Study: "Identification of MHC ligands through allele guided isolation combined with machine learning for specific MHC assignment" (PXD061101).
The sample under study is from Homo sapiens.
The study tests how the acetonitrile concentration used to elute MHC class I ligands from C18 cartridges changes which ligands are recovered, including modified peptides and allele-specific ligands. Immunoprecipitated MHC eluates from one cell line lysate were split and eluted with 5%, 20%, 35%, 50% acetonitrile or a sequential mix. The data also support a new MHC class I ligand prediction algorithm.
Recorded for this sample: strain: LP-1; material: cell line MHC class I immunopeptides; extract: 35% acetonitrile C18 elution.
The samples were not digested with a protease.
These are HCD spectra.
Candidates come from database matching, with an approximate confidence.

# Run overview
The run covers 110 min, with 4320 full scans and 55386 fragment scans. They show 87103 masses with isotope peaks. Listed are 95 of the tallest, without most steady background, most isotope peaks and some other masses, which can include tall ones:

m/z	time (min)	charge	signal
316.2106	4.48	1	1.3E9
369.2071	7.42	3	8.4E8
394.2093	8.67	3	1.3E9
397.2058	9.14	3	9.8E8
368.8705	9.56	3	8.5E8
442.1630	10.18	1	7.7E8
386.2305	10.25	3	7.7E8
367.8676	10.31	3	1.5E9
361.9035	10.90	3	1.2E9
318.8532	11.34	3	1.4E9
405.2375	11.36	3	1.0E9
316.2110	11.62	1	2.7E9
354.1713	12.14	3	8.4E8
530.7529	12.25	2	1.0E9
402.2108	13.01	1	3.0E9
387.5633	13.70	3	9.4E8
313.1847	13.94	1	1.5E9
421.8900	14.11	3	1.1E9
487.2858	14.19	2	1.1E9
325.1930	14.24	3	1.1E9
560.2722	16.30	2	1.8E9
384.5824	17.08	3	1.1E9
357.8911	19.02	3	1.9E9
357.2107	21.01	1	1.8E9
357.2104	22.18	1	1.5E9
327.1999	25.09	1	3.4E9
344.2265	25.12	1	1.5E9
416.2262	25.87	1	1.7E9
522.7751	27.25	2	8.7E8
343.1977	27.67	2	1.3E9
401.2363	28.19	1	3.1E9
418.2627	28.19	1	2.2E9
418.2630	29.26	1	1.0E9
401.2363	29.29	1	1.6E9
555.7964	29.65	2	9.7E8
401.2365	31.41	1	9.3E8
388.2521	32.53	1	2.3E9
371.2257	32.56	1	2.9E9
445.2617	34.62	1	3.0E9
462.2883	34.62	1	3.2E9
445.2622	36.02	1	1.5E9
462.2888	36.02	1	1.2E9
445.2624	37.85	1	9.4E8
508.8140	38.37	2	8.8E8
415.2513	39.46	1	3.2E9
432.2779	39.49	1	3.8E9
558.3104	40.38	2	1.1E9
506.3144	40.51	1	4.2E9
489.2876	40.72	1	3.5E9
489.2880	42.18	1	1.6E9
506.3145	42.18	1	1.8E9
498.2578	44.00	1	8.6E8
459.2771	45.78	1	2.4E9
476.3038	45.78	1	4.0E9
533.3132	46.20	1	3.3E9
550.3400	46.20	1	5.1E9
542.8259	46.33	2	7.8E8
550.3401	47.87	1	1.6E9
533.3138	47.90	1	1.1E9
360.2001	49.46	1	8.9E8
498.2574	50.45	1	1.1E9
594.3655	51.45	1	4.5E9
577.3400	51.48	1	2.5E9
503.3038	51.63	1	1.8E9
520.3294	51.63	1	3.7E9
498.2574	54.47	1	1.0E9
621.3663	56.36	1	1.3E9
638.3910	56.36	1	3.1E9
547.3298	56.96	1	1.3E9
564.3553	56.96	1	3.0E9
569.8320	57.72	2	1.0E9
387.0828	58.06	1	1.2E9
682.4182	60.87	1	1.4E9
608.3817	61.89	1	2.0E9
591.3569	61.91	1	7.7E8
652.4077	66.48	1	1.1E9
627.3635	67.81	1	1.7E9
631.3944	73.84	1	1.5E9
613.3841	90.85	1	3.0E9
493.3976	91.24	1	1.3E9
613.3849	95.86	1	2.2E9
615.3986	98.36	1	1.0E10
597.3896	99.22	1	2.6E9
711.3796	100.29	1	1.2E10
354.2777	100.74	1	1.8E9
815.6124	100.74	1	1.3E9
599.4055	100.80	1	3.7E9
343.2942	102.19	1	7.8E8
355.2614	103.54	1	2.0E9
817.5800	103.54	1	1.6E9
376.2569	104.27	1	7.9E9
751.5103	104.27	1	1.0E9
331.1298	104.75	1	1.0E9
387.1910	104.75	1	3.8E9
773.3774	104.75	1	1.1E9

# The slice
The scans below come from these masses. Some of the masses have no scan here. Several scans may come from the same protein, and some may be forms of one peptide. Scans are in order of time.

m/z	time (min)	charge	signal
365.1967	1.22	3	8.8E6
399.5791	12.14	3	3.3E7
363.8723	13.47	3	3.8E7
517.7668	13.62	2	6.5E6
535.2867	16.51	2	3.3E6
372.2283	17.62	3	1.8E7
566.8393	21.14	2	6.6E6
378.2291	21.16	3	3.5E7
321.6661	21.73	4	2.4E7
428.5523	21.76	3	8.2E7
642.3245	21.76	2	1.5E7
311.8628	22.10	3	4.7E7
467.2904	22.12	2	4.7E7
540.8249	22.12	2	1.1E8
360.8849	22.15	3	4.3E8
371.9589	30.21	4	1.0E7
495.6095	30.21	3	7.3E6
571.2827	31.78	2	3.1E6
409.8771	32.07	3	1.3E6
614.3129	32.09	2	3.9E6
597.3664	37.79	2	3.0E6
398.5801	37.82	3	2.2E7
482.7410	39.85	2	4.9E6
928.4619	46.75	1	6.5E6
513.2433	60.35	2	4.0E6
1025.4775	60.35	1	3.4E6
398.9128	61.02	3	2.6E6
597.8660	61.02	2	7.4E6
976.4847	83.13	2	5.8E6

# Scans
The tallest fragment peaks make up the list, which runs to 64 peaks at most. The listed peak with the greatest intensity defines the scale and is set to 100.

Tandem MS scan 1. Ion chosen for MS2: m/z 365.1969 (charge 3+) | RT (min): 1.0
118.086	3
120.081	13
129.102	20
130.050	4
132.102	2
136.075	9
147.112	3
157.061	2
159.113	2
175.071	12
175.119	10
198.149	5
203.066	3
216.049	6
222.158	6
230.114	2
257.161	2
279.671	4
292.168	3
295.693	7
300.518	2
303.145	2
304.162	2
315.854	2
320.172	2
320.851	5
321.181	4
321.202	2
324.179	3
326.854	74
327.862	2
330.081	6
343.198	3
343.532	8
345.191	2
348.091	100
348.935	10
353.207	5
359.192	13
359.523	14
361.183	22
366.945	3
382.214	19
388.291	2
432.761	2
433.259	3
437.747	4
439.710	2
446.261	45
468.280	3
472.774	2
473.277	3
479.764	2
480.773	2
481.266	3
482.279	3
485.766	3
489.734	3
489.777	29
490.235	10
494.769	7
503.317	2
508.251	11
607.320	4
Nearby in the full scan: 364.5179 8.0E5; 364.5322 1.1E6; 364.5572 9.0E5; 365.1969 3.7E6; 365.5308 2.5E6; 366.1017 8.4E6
Candidate sequences:
1) DSKRVFGER - 0.99
From: Eukaryotic translation initiation factor 4E transporter (EIF4ENIF1, Q9NRA8)
Fragment assignments: 120.081 imm F, 175.071 a2, 175.119 y1, 203.066 b2, 304.162 y2, 326.854 y8+++, 359.192 prec-H2O+++, 359.523 prec-NH3+++, 361.183 y3, 382.214 y6++, 437.747 y7-NH3++, 446.261 y7++, 480.773 y8-H2O++, 481.266 y8-NH3++, 489.777 y8++, 508.251 y4, 607.320 y5

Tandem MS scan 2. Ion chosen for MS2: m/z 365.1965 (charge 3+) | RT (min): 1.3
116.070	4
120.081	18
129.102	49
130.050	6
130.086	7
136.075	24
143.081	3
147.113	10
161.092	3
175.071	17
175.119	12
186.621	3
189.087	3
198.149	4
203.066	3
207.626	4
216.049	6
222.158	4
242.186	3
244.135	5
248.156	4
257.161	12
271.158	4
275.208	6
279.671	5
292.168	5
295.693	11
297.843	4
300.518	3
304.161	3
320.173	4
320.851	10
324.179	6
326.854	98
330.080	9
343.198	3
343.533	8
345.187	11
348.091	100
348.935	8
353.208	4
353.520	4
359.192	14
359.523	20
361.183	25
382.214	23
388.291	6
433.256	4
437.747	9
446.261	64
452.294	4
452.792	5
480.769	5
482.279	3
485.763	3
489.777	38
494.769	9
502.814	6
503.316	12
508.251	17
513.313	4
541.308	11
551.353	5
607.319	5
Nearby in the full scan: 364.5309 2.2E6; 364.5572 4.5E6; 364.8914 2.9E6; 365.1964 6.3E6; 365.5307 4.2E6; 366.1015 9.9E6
Same precursor as scan 1 and at about the same time. Shared peaks include scan 1's y2, y3, y4, y5, y6++, y7++, y8++ and y8+++.
Candidate sequences:
1) DSKRVFGER - 0.99
From: Eukaryotic translation initiation factor 4E transporter (EIF4ENIF1, Q9NRA8)
Fragment assignments: 120.081 imm F, 175.071 a2, 175.119 y1, 203.066 b2, 244.135 b4++, 297.843 y7+++, 304.161 y2, 326.854 y8+++, 359.192 prec-H2O+++, 359.523 prec-NH3+++, 361.183 y3, 382.214 y6++, 437.747 y7-NH3++, 446.261 y7++, 480.769 y8-H2O++, 489.777 y8++, 508.251 y4, 607.319 y5
Probably co-isolated: STRPVYLKK/3 at m/z 364.56, with 147.113 y1, 189.087 b2, 275.208 y2, 345.187 b3, 388.291 y3, 541.308 b5, 551.353 y4

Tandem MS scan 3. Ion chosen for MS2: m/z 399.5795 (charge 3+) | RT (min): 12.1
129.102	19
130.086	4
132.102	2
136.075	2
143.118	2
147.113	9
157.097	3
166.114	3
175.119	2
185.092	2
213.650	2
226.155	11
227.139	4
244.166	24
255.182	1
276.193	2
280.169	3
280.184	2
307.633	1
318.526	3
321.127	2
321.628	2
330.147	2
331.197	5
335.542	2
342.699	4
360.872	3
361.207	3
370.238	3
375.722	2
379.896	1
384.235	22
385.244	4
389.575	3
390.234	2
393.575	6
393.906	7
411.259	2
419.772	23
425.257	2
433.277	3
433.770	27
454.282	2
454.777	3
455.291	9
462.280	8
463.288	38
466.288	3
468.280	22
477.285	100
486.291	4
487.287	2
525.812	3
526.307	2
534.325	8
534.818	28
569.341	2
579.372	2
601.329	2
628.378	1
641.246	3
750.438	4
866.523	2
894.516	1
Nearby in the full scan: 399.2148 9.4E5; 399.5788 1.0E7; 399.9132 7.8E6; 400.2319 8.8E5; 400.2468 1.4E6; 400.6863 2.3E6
Candidate sequences:
1) RIRGINGVSPK - 0.99
From: Large ribosomal subunit protein uL30 (RPL7, P18124)
Fragment assignments: 129.102 y1-H2O, 130.086 y1-NH3, 147.113 y1, 157.097 y3-H2O++, 185.092 int SP, 213.650 b3++, 226.155 y2-H2O, 227.139 y2-NH3, 244.166 y2, 331.197 y3, 375.722 b7-NH3++, 384.235 b7++, 393.575 prec-H2O+++, 393.906 prec-NH3+++, 425.257 b8-NH3++, 433.770 b8++, 466.288 b4-NH3, 468.280 b9-H2O++, 477.285 b9++, 487.287 y5, 525.812 b10++, 579.372 b5-NH3, 601.329 y6, 750.438 b7-NH3

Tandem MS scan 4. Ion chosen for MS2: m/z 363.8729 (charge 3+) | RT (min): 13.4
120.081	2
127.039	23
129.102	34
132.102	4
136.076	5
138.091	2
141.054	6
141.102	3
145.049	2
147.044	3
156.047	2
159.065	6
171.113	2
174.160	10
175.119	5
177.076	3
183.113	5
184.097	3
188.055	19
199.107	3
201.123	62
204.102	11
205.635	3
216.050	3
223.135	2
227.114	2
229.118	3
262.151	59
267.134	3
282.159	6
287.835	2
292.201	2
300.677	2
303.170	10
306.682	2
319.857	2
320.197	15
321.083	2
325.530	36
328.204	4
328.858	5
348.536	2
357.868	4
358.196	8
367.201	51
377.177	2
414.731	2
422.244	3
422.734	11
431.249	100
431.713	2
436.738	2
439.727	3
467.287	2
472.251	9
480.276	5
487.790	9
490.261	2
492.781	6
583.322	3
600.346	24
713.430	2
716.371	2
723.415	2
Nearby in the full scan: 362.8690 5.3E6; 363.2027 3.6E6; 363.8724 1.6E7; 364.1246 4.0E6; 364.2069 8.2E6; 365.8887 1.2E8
Candidate sequences:
1) DLKSRLDSR - 0.99
From: Hydroxymethylglutaryl-CoA synthase, cytoplasmic (HMGCS1, Q01581)
Fragment assignments: 175.119 y1, 201.123 a2, 229.118 b2, 262.151 y2, 287.835 y7+++, 300.677 b5++, 325.530 y8+++, 357.868 prec-H2O+++, 358.196 prec-NH3+++, 367.201 y6++, 377.177 y3, 414.731 b7++, 422.244 y7-H2O++, 422.734 y7-NH3++, 431.249 y7++, 472.251 y4-H2O, 487.790 y8++, 490.261 y4, 583.322 b5-NH3, 600.346 b5, 713.430 b6, 716.371 y6-NH3

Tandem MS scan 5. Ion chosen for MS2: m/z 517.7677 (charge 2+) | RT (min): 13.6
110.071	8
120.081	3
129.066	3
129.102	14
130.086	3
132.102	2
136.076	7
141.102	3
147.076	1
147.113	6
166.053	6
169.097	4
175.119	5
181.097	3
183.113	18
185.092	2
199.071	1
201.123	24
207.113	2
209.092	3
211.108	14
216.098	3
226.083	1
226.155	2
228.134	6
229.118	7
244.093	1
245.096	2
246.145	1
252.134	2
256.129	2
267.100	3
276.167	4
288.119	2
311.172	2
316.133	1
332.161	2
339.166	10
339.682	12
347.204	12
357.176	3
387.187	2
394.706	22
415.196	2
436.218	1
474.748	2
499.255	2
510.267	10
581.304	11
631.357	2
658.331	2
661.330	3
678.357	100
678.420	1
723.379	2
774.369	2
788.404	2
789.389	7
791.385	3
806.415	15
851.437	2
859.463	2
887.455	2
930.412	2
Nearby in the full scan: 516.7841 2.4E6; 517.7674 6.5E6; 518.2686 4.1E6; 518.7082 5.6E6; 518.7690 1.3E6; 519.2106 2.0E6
Candidate sequences:
1) EVQPAYATR - 0.99
From: Egl nine homolog 1 (EGLN1, Q9GZT9)
Fragment assignments: 136.076 imm Y, 141.102 int PA-CO, 169.097 int PA, 175.119 y1, 201.123 a2, 211.108 b2-H2O, 228.134 int VQ, 229.118 b2, 276.167 y2, 332.161 int PAY, 339.166 b3-H2O, 339.682 y6++, 347.204 y3, 357.176 b3, 394.706 y7-H2O++, 436.218 b4-H2O, 510.267 y4, 581.304 y5, 661.330 y6-NH3, 678.357 y6, 788.404 y7-H2O, 789.389 y7-NH3, 806.415 y7

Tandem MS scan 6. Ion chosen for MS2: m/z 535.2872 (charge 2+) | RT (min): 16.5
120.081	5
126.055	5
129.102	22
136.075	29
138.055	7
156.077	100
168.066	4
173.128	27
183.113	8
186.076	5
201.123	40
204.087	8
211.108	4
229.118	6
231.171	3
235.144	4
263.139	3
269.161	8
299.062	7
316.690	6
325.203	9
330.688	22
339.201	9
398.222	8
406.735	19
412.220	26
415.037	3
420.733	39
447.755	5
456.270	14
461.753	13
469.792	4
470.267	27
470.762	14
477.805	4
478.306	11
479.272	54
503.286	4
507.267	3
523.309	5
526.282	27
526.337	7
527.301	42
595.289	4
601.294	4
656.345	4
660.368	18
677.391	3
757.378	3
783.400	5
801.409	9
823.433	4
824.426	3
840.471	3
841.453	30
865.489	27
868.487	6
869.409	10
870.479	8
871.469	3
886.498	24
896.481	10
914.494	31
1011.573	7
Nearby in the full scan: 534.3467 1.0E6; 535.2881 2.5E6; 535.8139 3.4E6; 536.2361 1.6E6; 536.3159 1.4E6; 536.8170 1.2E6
Candidate sequences:
1) EVSERVTLH - 0.99
From: Protein odr-4 homolog (ODR4, Q5SWX8)
Fragment assignments: 156.077 y1, 201.123 a2, 211.108 b2-H2O, 229.118 b2, 235.144 y4++, 269.161 y2, 412.220 y7-H2O++, 470.762 y8++, 526.282 prec-H2O++, 601.294 b5, 783.400 b7-H2O, 801.409 b7, 824.426 y7-NH3, 841.453 y7, 886.498 a8, 896.481 b8-H2O, 914.494 b8

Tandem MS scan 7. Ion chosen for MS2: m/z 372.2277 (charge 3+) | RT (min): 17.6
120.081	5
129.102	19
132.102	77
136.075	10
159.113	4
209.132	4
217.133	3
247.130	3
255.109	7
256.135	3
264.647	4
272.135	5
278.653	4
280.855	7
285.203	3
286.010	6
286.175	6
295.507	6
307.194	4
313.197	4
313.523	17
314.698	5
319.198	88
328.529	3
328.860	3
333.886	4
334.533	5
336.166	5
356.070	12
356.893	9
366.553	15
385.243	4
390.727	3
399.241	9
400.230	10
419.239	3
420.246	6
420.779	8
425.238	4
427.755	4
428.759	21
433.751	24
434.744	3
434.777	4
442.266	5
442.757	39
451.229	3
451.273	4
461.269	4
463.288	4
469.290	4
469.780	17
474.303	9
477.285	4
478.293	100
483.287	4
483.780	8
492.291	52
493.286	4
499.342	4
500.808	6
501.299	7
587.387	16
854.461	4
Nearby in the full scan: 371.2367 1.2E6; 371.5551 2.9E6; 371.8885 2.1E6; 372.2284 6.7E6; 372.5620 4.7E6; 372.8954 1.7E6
Candidate sequences:
1) DRKQLRSVL - 0.99
From: General transcription factor IIE subunit 1 (GTF2E1, P29083)
Fragment assignments: 132.102 y1, 255.109 b2-NH3, 256.135 b4-NH3++, 264.647 b4++, 272.135 b2, 333.886 y8+++, 366.553 prec-NH3+++, 390.727 b6-NH3++, 399.241 b6++, 400.230 b3, 433.751 b7-H2O++, 442.757 b7++, 474.303 y4, 483.287 b8-H2O++, 483.780 b8-NH3++, 492.291 b8++, 587.387 y5

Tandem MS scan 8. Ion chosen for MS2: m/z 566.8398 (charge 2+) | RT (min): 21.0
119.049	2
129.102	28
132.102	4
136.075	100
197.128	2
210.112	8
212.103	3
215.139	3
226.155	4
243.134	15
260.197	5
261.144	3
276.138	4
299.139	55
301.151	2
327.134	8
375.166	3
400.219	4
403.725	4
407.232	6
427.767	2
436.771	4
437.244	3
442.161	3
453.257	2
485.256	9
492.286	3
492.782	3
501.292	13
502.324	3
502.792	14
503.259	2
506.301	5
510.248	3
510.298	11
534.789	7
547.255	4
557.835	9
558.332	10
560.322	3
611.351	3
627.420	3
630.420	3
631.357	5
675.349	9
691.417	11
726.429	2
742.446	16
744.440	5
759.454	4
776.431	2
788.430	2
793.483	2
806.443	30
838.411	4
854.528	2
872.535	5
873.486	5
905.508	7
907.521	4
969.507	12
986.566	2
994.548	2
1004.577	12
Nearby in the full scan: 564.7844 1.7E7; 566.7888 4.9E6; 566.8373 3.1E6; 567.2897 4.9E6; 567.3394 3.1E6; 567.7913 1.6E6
Candidate sequences:
1) KPNYKKLEL - 0.99
From: Kinesin-like protein KIF2A (KIF2A, O00139)
Fragment assignments: 132.102 y1, 136.075 imm Y, 212.103 int PN, 226.155 b2, 243.134 y2-H2O, 261.144 y2, 375.166 int PNY, 427.767 b7-H2O++, 436.771 b7++, 492.286 b8-H2O++, 492.782 b8-NH3++, 501.292 b8++, 502.324 y4, 502.792 y8++, 503.259 b4, 557.835 prec-H2O++, 558.332 prec-NH3++, 630.420 y5, 631.357 b5, 744.440 int PNYKKL, 759.454 b6, 793.483 y6, 854.528 b7-H2O, 872.535 b7, 907.521 y7, 986.566 y8-H2O, 1004.577 y8

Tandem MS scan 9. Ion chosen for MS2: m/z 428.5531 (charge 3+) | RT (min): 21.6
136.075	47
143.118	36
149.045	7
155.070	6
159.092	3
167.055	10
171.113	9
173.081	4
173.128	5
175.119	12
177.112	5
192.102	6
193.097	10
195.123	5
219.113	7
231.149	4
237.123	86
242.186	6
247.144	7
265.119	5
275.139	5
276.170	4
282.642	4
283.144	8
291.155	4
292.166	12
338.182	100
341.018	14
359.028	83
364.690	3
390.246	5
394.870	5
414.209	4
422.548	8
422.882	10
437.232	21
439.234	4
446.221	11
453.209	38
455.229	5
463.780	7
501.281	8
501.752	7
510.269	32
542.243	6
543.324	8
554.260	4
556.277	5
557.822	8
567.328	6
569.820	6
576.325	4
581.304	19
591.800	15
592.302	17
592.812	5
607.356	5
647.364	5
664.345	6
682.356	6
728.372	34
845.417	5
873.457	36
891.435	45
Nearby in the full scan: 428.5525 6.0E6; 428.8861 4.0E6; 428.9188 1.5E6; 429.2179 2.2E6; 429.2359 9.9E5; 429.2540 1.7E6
Candidate sequences:
1) TYKYFKDYR - 0.99
From: Mitochondrial import inner membrane translocase subunit TIM50 (TIMM50, Q3ZCQ8)
Fragment assignments: 136.075 imm Y, 175.119 y1, 237.123 a2, 265.119 b2, 276.170 int FK, 282.642 y4-NH3++, 291.155 y4++, 292.166 int YK, 338.182 y2, 364.690 y5++, 394.870 y8+++, 422.548 prec-H2O+++, 422.882 prec-H2O+++ isotope, 439.234 int KYF, 446.221 y6++, 453.209 y3, 455.229 int YKY, 501.752 y7-NH3++, 510.269 y7++, 554.260 int YFKD, 556.277 b4, 567.328 int KYFK, 581.304 y4, 591.800 y8++, 592.302 y8++ isotope, 728.372 y5, 891.435 y6

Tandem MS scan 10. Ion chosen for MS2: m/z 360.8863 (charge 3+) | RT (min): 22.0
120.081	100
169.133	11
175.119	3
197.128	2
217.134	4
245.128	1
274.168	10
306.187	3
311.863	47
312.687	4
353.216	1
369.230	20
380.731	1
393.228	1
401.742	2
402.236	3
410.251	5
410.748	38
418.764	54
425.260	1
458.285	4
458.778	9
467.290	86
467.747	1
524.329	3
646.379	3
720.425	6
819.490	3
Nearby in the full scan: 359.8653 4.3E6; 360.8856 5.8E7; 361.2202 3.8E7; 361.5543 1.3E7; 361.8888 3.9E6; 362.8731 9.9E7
Candidate sequences:
1) FPVGRVHRL - 0.99
From: Histone H2A type 1-B/E (H2AC4, P04908) (or a close relative)
Fragment assignments: 120.081 imm F, 169.133 int PV-CO, 197.128 int PV, 217.134 a2, 245.128 b2, 311.863 y8+++, 369.230 y6++, 410.251 y7-NH3++, 418.764 y7++, 425.260 y3, 458.778 y8-NH3++, 467.290 y8++, 524.329 y4, 646.379 int PVGRVH, 720.425 y6-NH3, 819.490 y7-NH3

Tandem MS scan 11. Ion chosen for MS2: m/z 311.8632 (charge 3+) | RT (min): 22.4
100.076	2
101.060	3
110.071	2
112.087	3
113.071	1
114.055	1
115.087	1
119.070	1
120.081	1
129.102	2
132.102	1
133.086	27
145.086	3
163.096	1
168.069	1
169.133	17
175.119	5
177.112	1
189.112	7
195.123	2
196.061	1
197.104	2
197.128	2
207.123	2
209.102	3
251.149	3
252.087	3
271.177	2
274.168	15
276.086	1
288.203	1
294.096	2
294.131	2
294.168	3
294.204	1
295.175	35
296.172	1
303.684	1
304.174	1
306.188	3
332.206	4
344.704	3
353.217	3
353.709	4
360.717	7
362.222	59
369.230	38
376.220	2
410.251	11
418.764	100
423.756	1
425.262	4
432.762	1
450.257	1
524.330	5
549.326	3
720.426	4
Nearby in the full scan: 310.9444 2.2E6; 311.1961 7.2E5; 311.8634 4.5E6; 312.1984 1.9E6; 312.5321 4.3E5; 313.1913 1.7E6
Relative to scan 10, the neutral mass is about 147.07 Da lighter. Recurring here: scan 10's y3, y4, y6++ and y7++.
Candidate sequences:
1) PVGRVHRL - 0.99
From: Histone H2A type 1-B/E (H2AC4, P04908) (or a close relative)
Fragment assignments: 110.071 imm H, 112.087 imm R-NH3, 132.102 y1, 169.133 a2, 197.128 b2, 271.177 y2-NH3, 288.203 y2, 294.168 int HR, 306.188 prec-NH3+++, 332.206 y5-NH3++, 360.717 y6-NH3++, 369.230 y6++, 410.251 b4, 418.764 y7++, 425.262 y3, 450.257 int GRVH, 524.330 y4, 720.426 y6-NH3

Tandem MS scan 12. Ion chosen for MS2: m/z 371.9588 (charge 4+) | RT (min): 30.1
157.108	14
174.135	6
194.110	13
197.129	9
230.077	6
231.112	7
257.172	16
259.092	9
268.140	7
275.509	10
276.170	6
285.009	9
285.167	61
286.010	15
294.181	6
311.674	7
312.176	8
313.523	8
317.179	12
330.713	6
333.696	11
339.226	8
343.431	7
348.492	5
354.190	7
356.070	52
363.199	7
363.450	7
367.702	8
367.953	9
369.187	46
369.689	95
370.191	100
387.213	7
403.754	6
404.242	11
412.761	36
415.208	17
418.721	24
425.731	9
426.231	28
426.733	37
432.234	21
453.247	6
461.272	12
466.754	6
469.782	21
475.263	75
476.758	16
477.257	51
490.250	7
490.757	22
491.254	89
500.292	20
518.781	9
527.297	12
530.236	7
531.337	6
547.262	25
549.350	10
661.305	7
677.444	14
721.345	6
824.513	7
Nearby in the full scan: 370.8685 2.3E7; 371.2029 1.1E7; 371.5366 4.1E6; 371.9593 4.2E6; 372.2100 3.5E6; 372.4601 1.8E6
Candidate sequences:
1) RQFDNFKRVFK - 0.99
From: Acidic fibroblast growth factor intracellular-binding protein (FIBP, O43427)
Fragment assignments: 197.129 y3++, 257.172 a2, 268.140 b2-NH3, 275.509 y6+++, 276.170 y2-H2O, 285.167 b2, 294.181 y2, 313.523 y7+++, 330.713 y5-NH3++, 339.226 y5++, 367.702 prec-NH3++++, 367.953 prec-NH3++++ isotope, 404.242 a3, 412.761 y6++, 415.208 b3-NH3, 432.234 b3, 461.272 y7-NH3++, 469.782 y7++, 518.781 y8-NH3++, 527.297 y8++, 530.236 b4-NH3, 531.337 y4-H2O, 547.262 b4, 549.350 y4, 661.305 b5, 677.444 y5, 824.513 y6

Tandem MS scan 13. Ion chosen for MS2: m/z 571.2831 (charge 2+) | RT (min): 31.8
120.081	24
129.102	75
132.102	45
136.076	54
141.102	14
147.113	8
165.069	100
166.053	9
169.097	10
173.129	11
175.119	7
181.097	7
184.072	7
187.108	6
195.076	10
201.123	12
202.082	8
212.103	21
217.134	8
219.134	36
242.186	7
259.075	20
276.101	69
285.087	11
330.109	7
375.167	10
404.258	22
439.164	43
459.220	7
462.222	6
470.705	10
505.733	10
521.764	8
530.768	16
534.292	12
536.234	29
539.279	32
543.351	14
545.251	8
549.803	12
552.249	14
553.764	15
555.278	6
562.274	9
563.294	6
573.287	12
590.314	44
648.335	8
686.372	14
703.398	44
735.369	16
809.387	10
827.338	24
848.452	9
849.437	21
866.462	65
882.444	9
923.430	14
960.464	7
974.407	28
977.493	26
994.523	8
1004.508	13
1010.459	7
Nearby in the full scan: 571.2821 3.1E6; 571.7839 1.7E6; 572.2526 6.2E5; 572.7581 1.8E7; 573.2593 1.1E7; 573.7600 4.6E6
Candidate sequences:
1) M[Oxidation]QYLKENSL - 0.99
From: WD40 repeat-containing protein SMU1 (SMU1, Q2TAY7)
Fragment assignments: 132.102 y1, 136.076 imm Y, 184.072 int NS-H2O, 201.123 y2-H2O, 202.082 int NS, 212.103 b2-CH4SO, 219.134 y2, 242.186 int LK, 259.075 b2-NH3, 276.101 b2, 375.167 b3-CH4SO, 439.164 b3, 459.220 int KENS, 462.222 y4, 505.733 b8++, 534.292 int YLKE, 539.279 prec-CH4SO++, 552.249 b4, 562.274 prec-H2O++, 573.287 y5-NH3, 590.314 y5, 686.372 y6-NH3, 703.398 y6, 809.387 b6, 848.452 y7-H2O, 849.437 y7-NH3, 866.462 y7, 923.430 b7, 977.493 y8-NH3, 994.523 y8, 1010.459 b8

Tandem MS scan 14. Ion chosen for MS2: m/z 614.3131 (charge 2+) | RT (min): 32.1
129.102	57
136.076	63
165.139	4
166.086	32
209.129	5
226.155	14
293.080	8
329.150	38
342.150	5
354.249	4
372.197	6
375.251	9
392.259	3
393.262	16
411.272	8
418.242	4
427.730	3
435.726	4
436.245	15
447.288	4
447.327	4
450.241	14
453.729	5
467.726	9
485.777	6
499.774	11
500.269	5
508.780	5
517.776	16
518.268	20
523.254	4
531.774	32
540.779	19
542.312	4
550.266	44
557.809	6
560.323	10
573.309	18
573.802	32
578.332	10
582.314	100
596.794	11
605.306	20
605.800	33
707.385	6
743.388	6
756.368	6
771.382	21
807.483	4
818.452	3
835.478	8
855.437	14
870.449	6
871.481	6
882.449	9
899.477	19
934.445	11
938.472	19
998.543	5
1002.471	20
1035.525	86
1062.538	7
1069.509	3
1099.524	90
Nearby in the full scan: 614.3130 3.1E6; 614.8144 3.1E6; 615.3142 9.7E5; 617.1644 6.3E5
Candidate sequences:
1) KPM[Oxidation]VRDGVYF - 0.99
From: Adenylosuccinate synthetase isozyme 2 (ADSS2, P30520)
Fragment assignments: 136.076 imm Y, 166.086 y1, 209.129 b2-NH3, 226.155 b2, 329.150 y2, 372.197 b6++, 450.241 b8++, 518.268 y9-CH4SO++, 531.774 b9++, 550.266 y9++, 582.314 prec-CH4SO++, 605.306 prec-H2O++, 605.800 prec-NH3++, 743.388 b6, 756.368 y6, 835.478 b8-CH4SO, 855.437 y7, 871.481 a8, 882.449 b8-NH3, 899.477 b8, 938.472 y8-CH4SO, 998.543 b9-CH4SO, 1002.471 y8, 1035.525 y9-CH4SO, 1062.538 b9, 1099.524 y9

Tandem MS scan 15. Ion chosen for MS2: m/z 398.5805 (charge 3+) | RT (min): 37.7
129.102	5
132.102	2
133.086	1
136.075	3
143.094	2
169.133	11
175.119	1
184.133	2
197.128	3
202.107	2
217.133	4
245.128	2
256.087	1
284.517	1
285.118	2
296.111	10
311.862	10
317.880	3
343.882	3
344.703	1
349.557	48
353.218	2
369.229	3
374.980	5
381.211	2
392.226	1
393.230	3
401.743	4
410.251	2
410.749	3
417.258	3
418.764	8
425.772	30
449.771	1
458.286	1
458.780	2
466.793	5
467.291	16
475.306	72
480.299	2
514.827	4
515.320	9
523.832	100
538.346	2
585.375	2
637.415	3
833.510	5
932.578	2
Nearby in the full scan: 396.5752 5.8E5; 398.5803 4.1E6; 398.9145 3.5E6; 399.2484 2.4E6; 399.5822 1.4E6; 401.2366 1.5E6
Relative to scan 10, the neutral mass is about 113.08 Da heavier. Shared peaks include that scan's b2. Shifted by that mass, divided by the ion's charge: that scan's y3 to 538.346 (y4 here), y4 to 637.415 (y5 here), y6++ to 425.772 (y7++ here), y7++ to 475.306 (y8++ here), y8++ to 523.832 (y9++ here).
Candidate sequences:
1) FPVGRVHRLL - 0.99
From: Histone H2A type 1-B/E (H2AC4, P04908) (or a close relative)
Fragment assignments: 132.102 y1, 169.133 int PV-CO, 197.128 int PV, 217.133 a2, 245.128 b2, 349.557 y9+++, 410.251 int PVGR, 417.258 y7-NH3++, 425.772 y7++, 466.793 y8-NH3++, 475.306 y8++, 515.320 y9-NH3++, 523.832 y9++, 538.346 y4, 637.415 y5, 833.510 y7-NH3, 932.578 y8-NH3

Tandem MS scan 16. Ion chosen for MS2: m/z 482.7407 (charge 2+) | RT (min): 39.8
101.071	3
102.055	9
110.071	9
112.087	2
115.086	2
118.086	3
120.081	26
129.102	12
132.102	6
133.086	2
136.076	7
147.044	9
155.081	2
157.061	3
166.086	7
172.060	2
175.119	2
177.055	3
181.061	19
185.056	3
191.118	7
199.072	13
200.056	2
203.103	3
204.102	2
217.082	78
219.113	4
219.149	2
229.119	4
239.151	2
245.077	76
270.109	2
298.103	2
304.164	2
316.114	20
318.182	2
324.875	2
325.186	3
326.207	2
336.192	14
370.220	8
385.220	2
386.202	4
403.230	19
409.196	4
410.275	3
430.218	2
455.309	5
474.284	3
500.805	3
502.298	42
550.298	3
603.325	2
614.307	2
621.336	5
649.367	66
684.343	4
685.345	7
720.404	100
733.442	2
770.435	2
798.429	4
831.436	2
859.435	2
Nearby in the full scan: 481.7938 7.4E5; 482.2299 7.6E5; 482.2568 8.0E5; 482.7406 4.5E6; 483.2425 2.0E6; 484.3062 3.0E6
Candidate sequences:
1) DEAFVREV - 0.99
From: Acidic fibroblast growth factor intracellular-binding protein (FIBP, O43427)
Fragment assignments: 102.055 imm E, 112.087 imm R-NH3, 118.086 y1, 120.081 imm F, 191.118 int AF-CO, 217.082 a2, 219.113 int AF, 229.119 y2-H2O, 245.077 b2, 298.103 b3-H2O, 316.114 b3, 318.182 int AFV, 325.186 y5++, 385.220 y3-H2O, 386.202 y3-NH3, 403.230 y3, 474.284 int AFVR, 502.298 y4, 649.367 y5, 720.404 y6, 831.436 y7-H2O

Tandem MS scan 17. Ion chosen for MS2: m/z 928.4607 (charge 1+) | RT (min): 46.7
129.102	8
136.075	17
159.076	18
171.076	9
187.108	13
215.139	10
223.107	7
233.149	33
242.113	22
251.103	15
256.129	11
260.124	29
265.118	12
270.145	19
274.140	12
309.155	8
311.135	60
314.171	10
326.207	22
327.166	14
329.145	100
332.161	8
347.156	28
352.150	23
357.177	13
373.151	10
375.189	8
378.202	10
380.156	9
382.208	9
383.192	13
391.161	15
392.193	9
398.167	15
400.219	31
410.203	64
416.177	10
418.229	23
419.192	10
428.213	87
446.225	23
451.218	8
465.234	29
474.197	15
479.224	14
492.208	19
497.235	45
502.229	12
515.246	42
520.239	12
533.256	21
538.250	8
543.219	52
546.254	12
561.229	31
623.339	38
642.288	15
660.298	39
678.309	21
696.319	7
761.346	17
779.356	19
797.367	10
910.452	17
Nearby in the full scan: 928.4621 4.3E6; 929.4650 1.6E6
Candidate sequences:
1) SATSVSYTL - 0.99
From: Protein odr-4 homolog (ODR4, Q5SWX8)
Fragment assignments: 136.075 imm Y, 159.076 b2, 215.139 y2-H2O, 233.149 y2, 256.129 int SVS-H2O, 260.124 b3, 274.140 int SVS, 329.145 b4-H2O, 347.156 b4, 352.150 int SYT, 375.189 int TSVS, 378.202 y3-H2O, 418.229 a5, 428.213 b5-H2O, 446.225 b5, 451.218 int VSYT, 465.234 y4-H2O, 515.246 b6-H2O, 533.256 b6, 678.309 b7-H2O, 696.319 b7, 779.356 b8-H2O, 797.367 b8, 910.452 prec-H2O

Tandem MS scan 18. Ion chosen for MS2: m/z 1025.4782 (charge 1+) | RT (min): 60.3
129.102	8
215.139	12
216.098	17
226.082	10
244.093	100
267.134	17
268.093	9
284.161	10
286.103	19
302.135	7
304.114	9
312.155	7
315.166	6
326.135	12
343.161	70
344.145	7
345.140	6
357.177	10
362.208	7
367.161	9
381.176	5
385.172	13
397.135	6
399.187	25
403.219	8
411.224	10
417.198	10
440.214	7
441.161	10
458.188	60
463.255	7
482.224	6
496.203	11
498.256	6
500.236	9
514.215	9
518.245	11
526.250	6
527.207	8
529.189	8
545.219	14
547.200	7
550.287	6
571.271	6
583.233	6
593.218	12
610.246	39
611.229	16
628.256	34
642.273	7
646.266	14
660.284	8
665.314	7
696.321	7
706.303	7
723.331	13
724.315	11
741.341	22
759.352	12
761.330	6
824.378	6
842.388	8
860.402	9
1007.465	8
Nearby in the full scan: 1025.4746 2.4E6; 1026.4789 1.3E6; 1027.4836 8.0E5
Candidate sequences:
1) NEVDSTLTF - 0.99
From: Succinate dehydrogenase [ubiquinone] iron-sulfur subunit, mitochondrial (SDHB, P21912)
Fragment assignments: 215.139 int TL, 216.098 a2, 244.093 b2, 267.134 y2, 286.103 int DST-H2O, 302.135 int VDS, 304.114 int DST, 315.166 a3, 326.135 int EVD-H2O, 343.161 b3, 344.145 int EVD, 362.208 y3-H2O, 403.219 int STLT, 417.198 int DSTL, 441.161 b4-NH3, 458.188 b4, 463.255 y4-H2O, 527.207 b5-H2O, 545.219 b5, 550.287 y5-H2O, 628.256 b6-H2O, 646.266 b6, 665.314 y6-H2O, 741.341 b7-H2O, 759.352 b7, 842.388 b8-H2O, 860.402 b8, 1007.465 prec-H2O

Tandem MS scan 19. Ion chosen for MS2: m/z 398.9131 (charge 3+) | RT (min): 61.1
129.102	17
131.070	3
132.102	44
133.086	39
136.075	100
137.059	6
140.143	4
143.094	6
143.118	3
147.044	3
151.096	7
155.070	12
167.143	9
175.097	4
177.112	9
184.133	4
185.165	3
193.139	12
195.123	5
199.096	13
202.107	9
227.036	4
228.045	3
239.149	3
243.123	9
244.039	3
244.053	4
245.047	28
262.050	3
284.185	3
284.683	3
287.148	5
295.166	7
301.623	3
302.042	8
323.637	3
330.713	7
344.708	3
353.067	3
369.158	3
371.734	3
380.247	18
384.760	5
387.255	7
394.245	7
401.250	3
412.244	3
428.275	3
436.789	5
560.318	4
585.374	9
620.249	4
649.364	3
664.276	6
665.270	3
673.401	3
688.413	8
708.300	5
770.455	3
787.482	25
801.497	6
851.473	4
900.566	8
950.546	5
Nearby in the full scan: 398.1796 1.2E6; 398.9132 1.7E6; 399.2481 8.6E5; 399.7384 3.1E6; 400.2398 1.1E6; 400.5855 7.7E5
Candidate sequences:
1) KVKNFAVIYL - 0.90
From: Thioredoxin-like protein 4A (TXNL4A, P83876)
Fragment assignments: 132.102 y1, 136.075 imm Y, 295.166 y2, 344.708 b6++, 394.245 b7++, 688.413 b6, 770.455 b7-NH3, 787.482 b7, 900.566 b8

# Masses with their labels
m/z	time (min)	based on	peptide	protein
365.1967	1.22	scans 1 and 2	DSKRVFGER	EIF4ENIF1
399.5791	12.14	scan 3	RIRGINGVSPK	RPL7
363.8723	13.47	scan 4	DLKSRLDSR	HMGCS1
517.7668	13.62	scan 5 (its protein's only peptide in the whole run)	EVQPAYATR	EGLN1 (rests on one peptide)
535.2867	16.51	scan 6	EVSERVTLH	ODR4
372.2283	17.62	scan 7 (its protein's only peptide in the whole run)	DRKQLRSVL	GTF2E1 (rests on one peptide)
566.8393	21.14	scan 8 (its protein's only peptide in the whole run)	KPNYKKLEL	KIF2A (rests on one peptide)
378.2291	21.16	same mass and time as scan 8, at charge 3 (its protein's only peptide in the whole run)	KPNYKKLEL	KIF2A (rests on one peptide)
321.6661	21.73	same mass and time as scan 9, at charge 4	TYKYFKDYR	TIMM50
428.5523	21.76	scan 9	TYKYFKDYR	TIMM50
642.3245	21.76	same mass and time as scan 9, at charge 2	TYKYFKDYR	TIMM50
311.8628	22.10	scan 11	PVGRVHRL	H2AC4 (or a close relative)
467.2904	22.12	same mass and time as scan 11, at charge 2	PVGRVHRL	H2AC4 (or a close relative)
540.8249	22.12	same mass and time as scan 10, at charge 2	FPVGRVHRL	H2AC4 (or a close relative)
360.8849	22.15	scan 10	FPVGRVHRL	H2AC4 (or a close relative)
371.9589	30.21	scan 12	RQFDNFKRVFK	FIBP
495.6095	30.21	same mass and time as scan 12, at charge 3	RQFDNFKRVFK	FIBP
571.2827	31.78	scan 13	M[Oxidation]QYLKENSL	SMU1
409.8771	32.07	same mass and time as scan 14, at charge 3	KPM[Oxidation]VRDGVYF	ADSS2
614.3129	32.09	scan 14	KPM[Oxidation]VRDGVYF	ADSS2
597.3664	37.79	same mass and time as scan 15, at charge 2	FPVGRVHRLL	H2AC4 (or a close relative)
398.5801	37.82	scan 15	FPVGRVHRLL	H2AC4 (or a close relative)
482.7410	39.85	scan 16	DEAFVREV	FIBP
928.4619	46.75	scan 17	SATSVSYTL	ODR4
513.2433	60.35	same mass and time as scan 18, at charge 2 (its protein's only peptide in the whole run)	NEVDSTLTF	SDHB (rests on one peptide)
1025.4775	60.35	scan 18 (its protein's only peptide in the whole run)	NEVDSTLTF	SDHB (rests on one peptide)
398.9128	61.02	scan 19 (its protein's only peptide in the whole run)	KVKNFAVIYL	TXNL4A (rests on one peptide)
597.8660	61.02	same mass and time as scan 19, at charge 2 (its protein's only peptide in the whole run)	KVKNFAVIYL	TXNL4A (rests on one peptide)
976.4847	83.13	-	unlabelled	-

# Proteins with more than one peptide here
- Scans 6 and 17: 2 peptides of Protein odr-4 homolog (ODR4, Q5SWX8). These scans cover residues 131-139 and 192-200 of its 454 residues.
- Scans 10, 11 and 15: 3 peptides of Histone H2A type 1-B/E (H2AC4, P04908). These scans cover residues 26-35 of its 130 residues. Each could also come from a close relative.
- Scans 12 and 16: 2 peptides of Acidic fibroblast growth factor intracellular-binding protein (FIBP, O43427). These scans cover residues 100-107 and 136-146 of its 364 residues.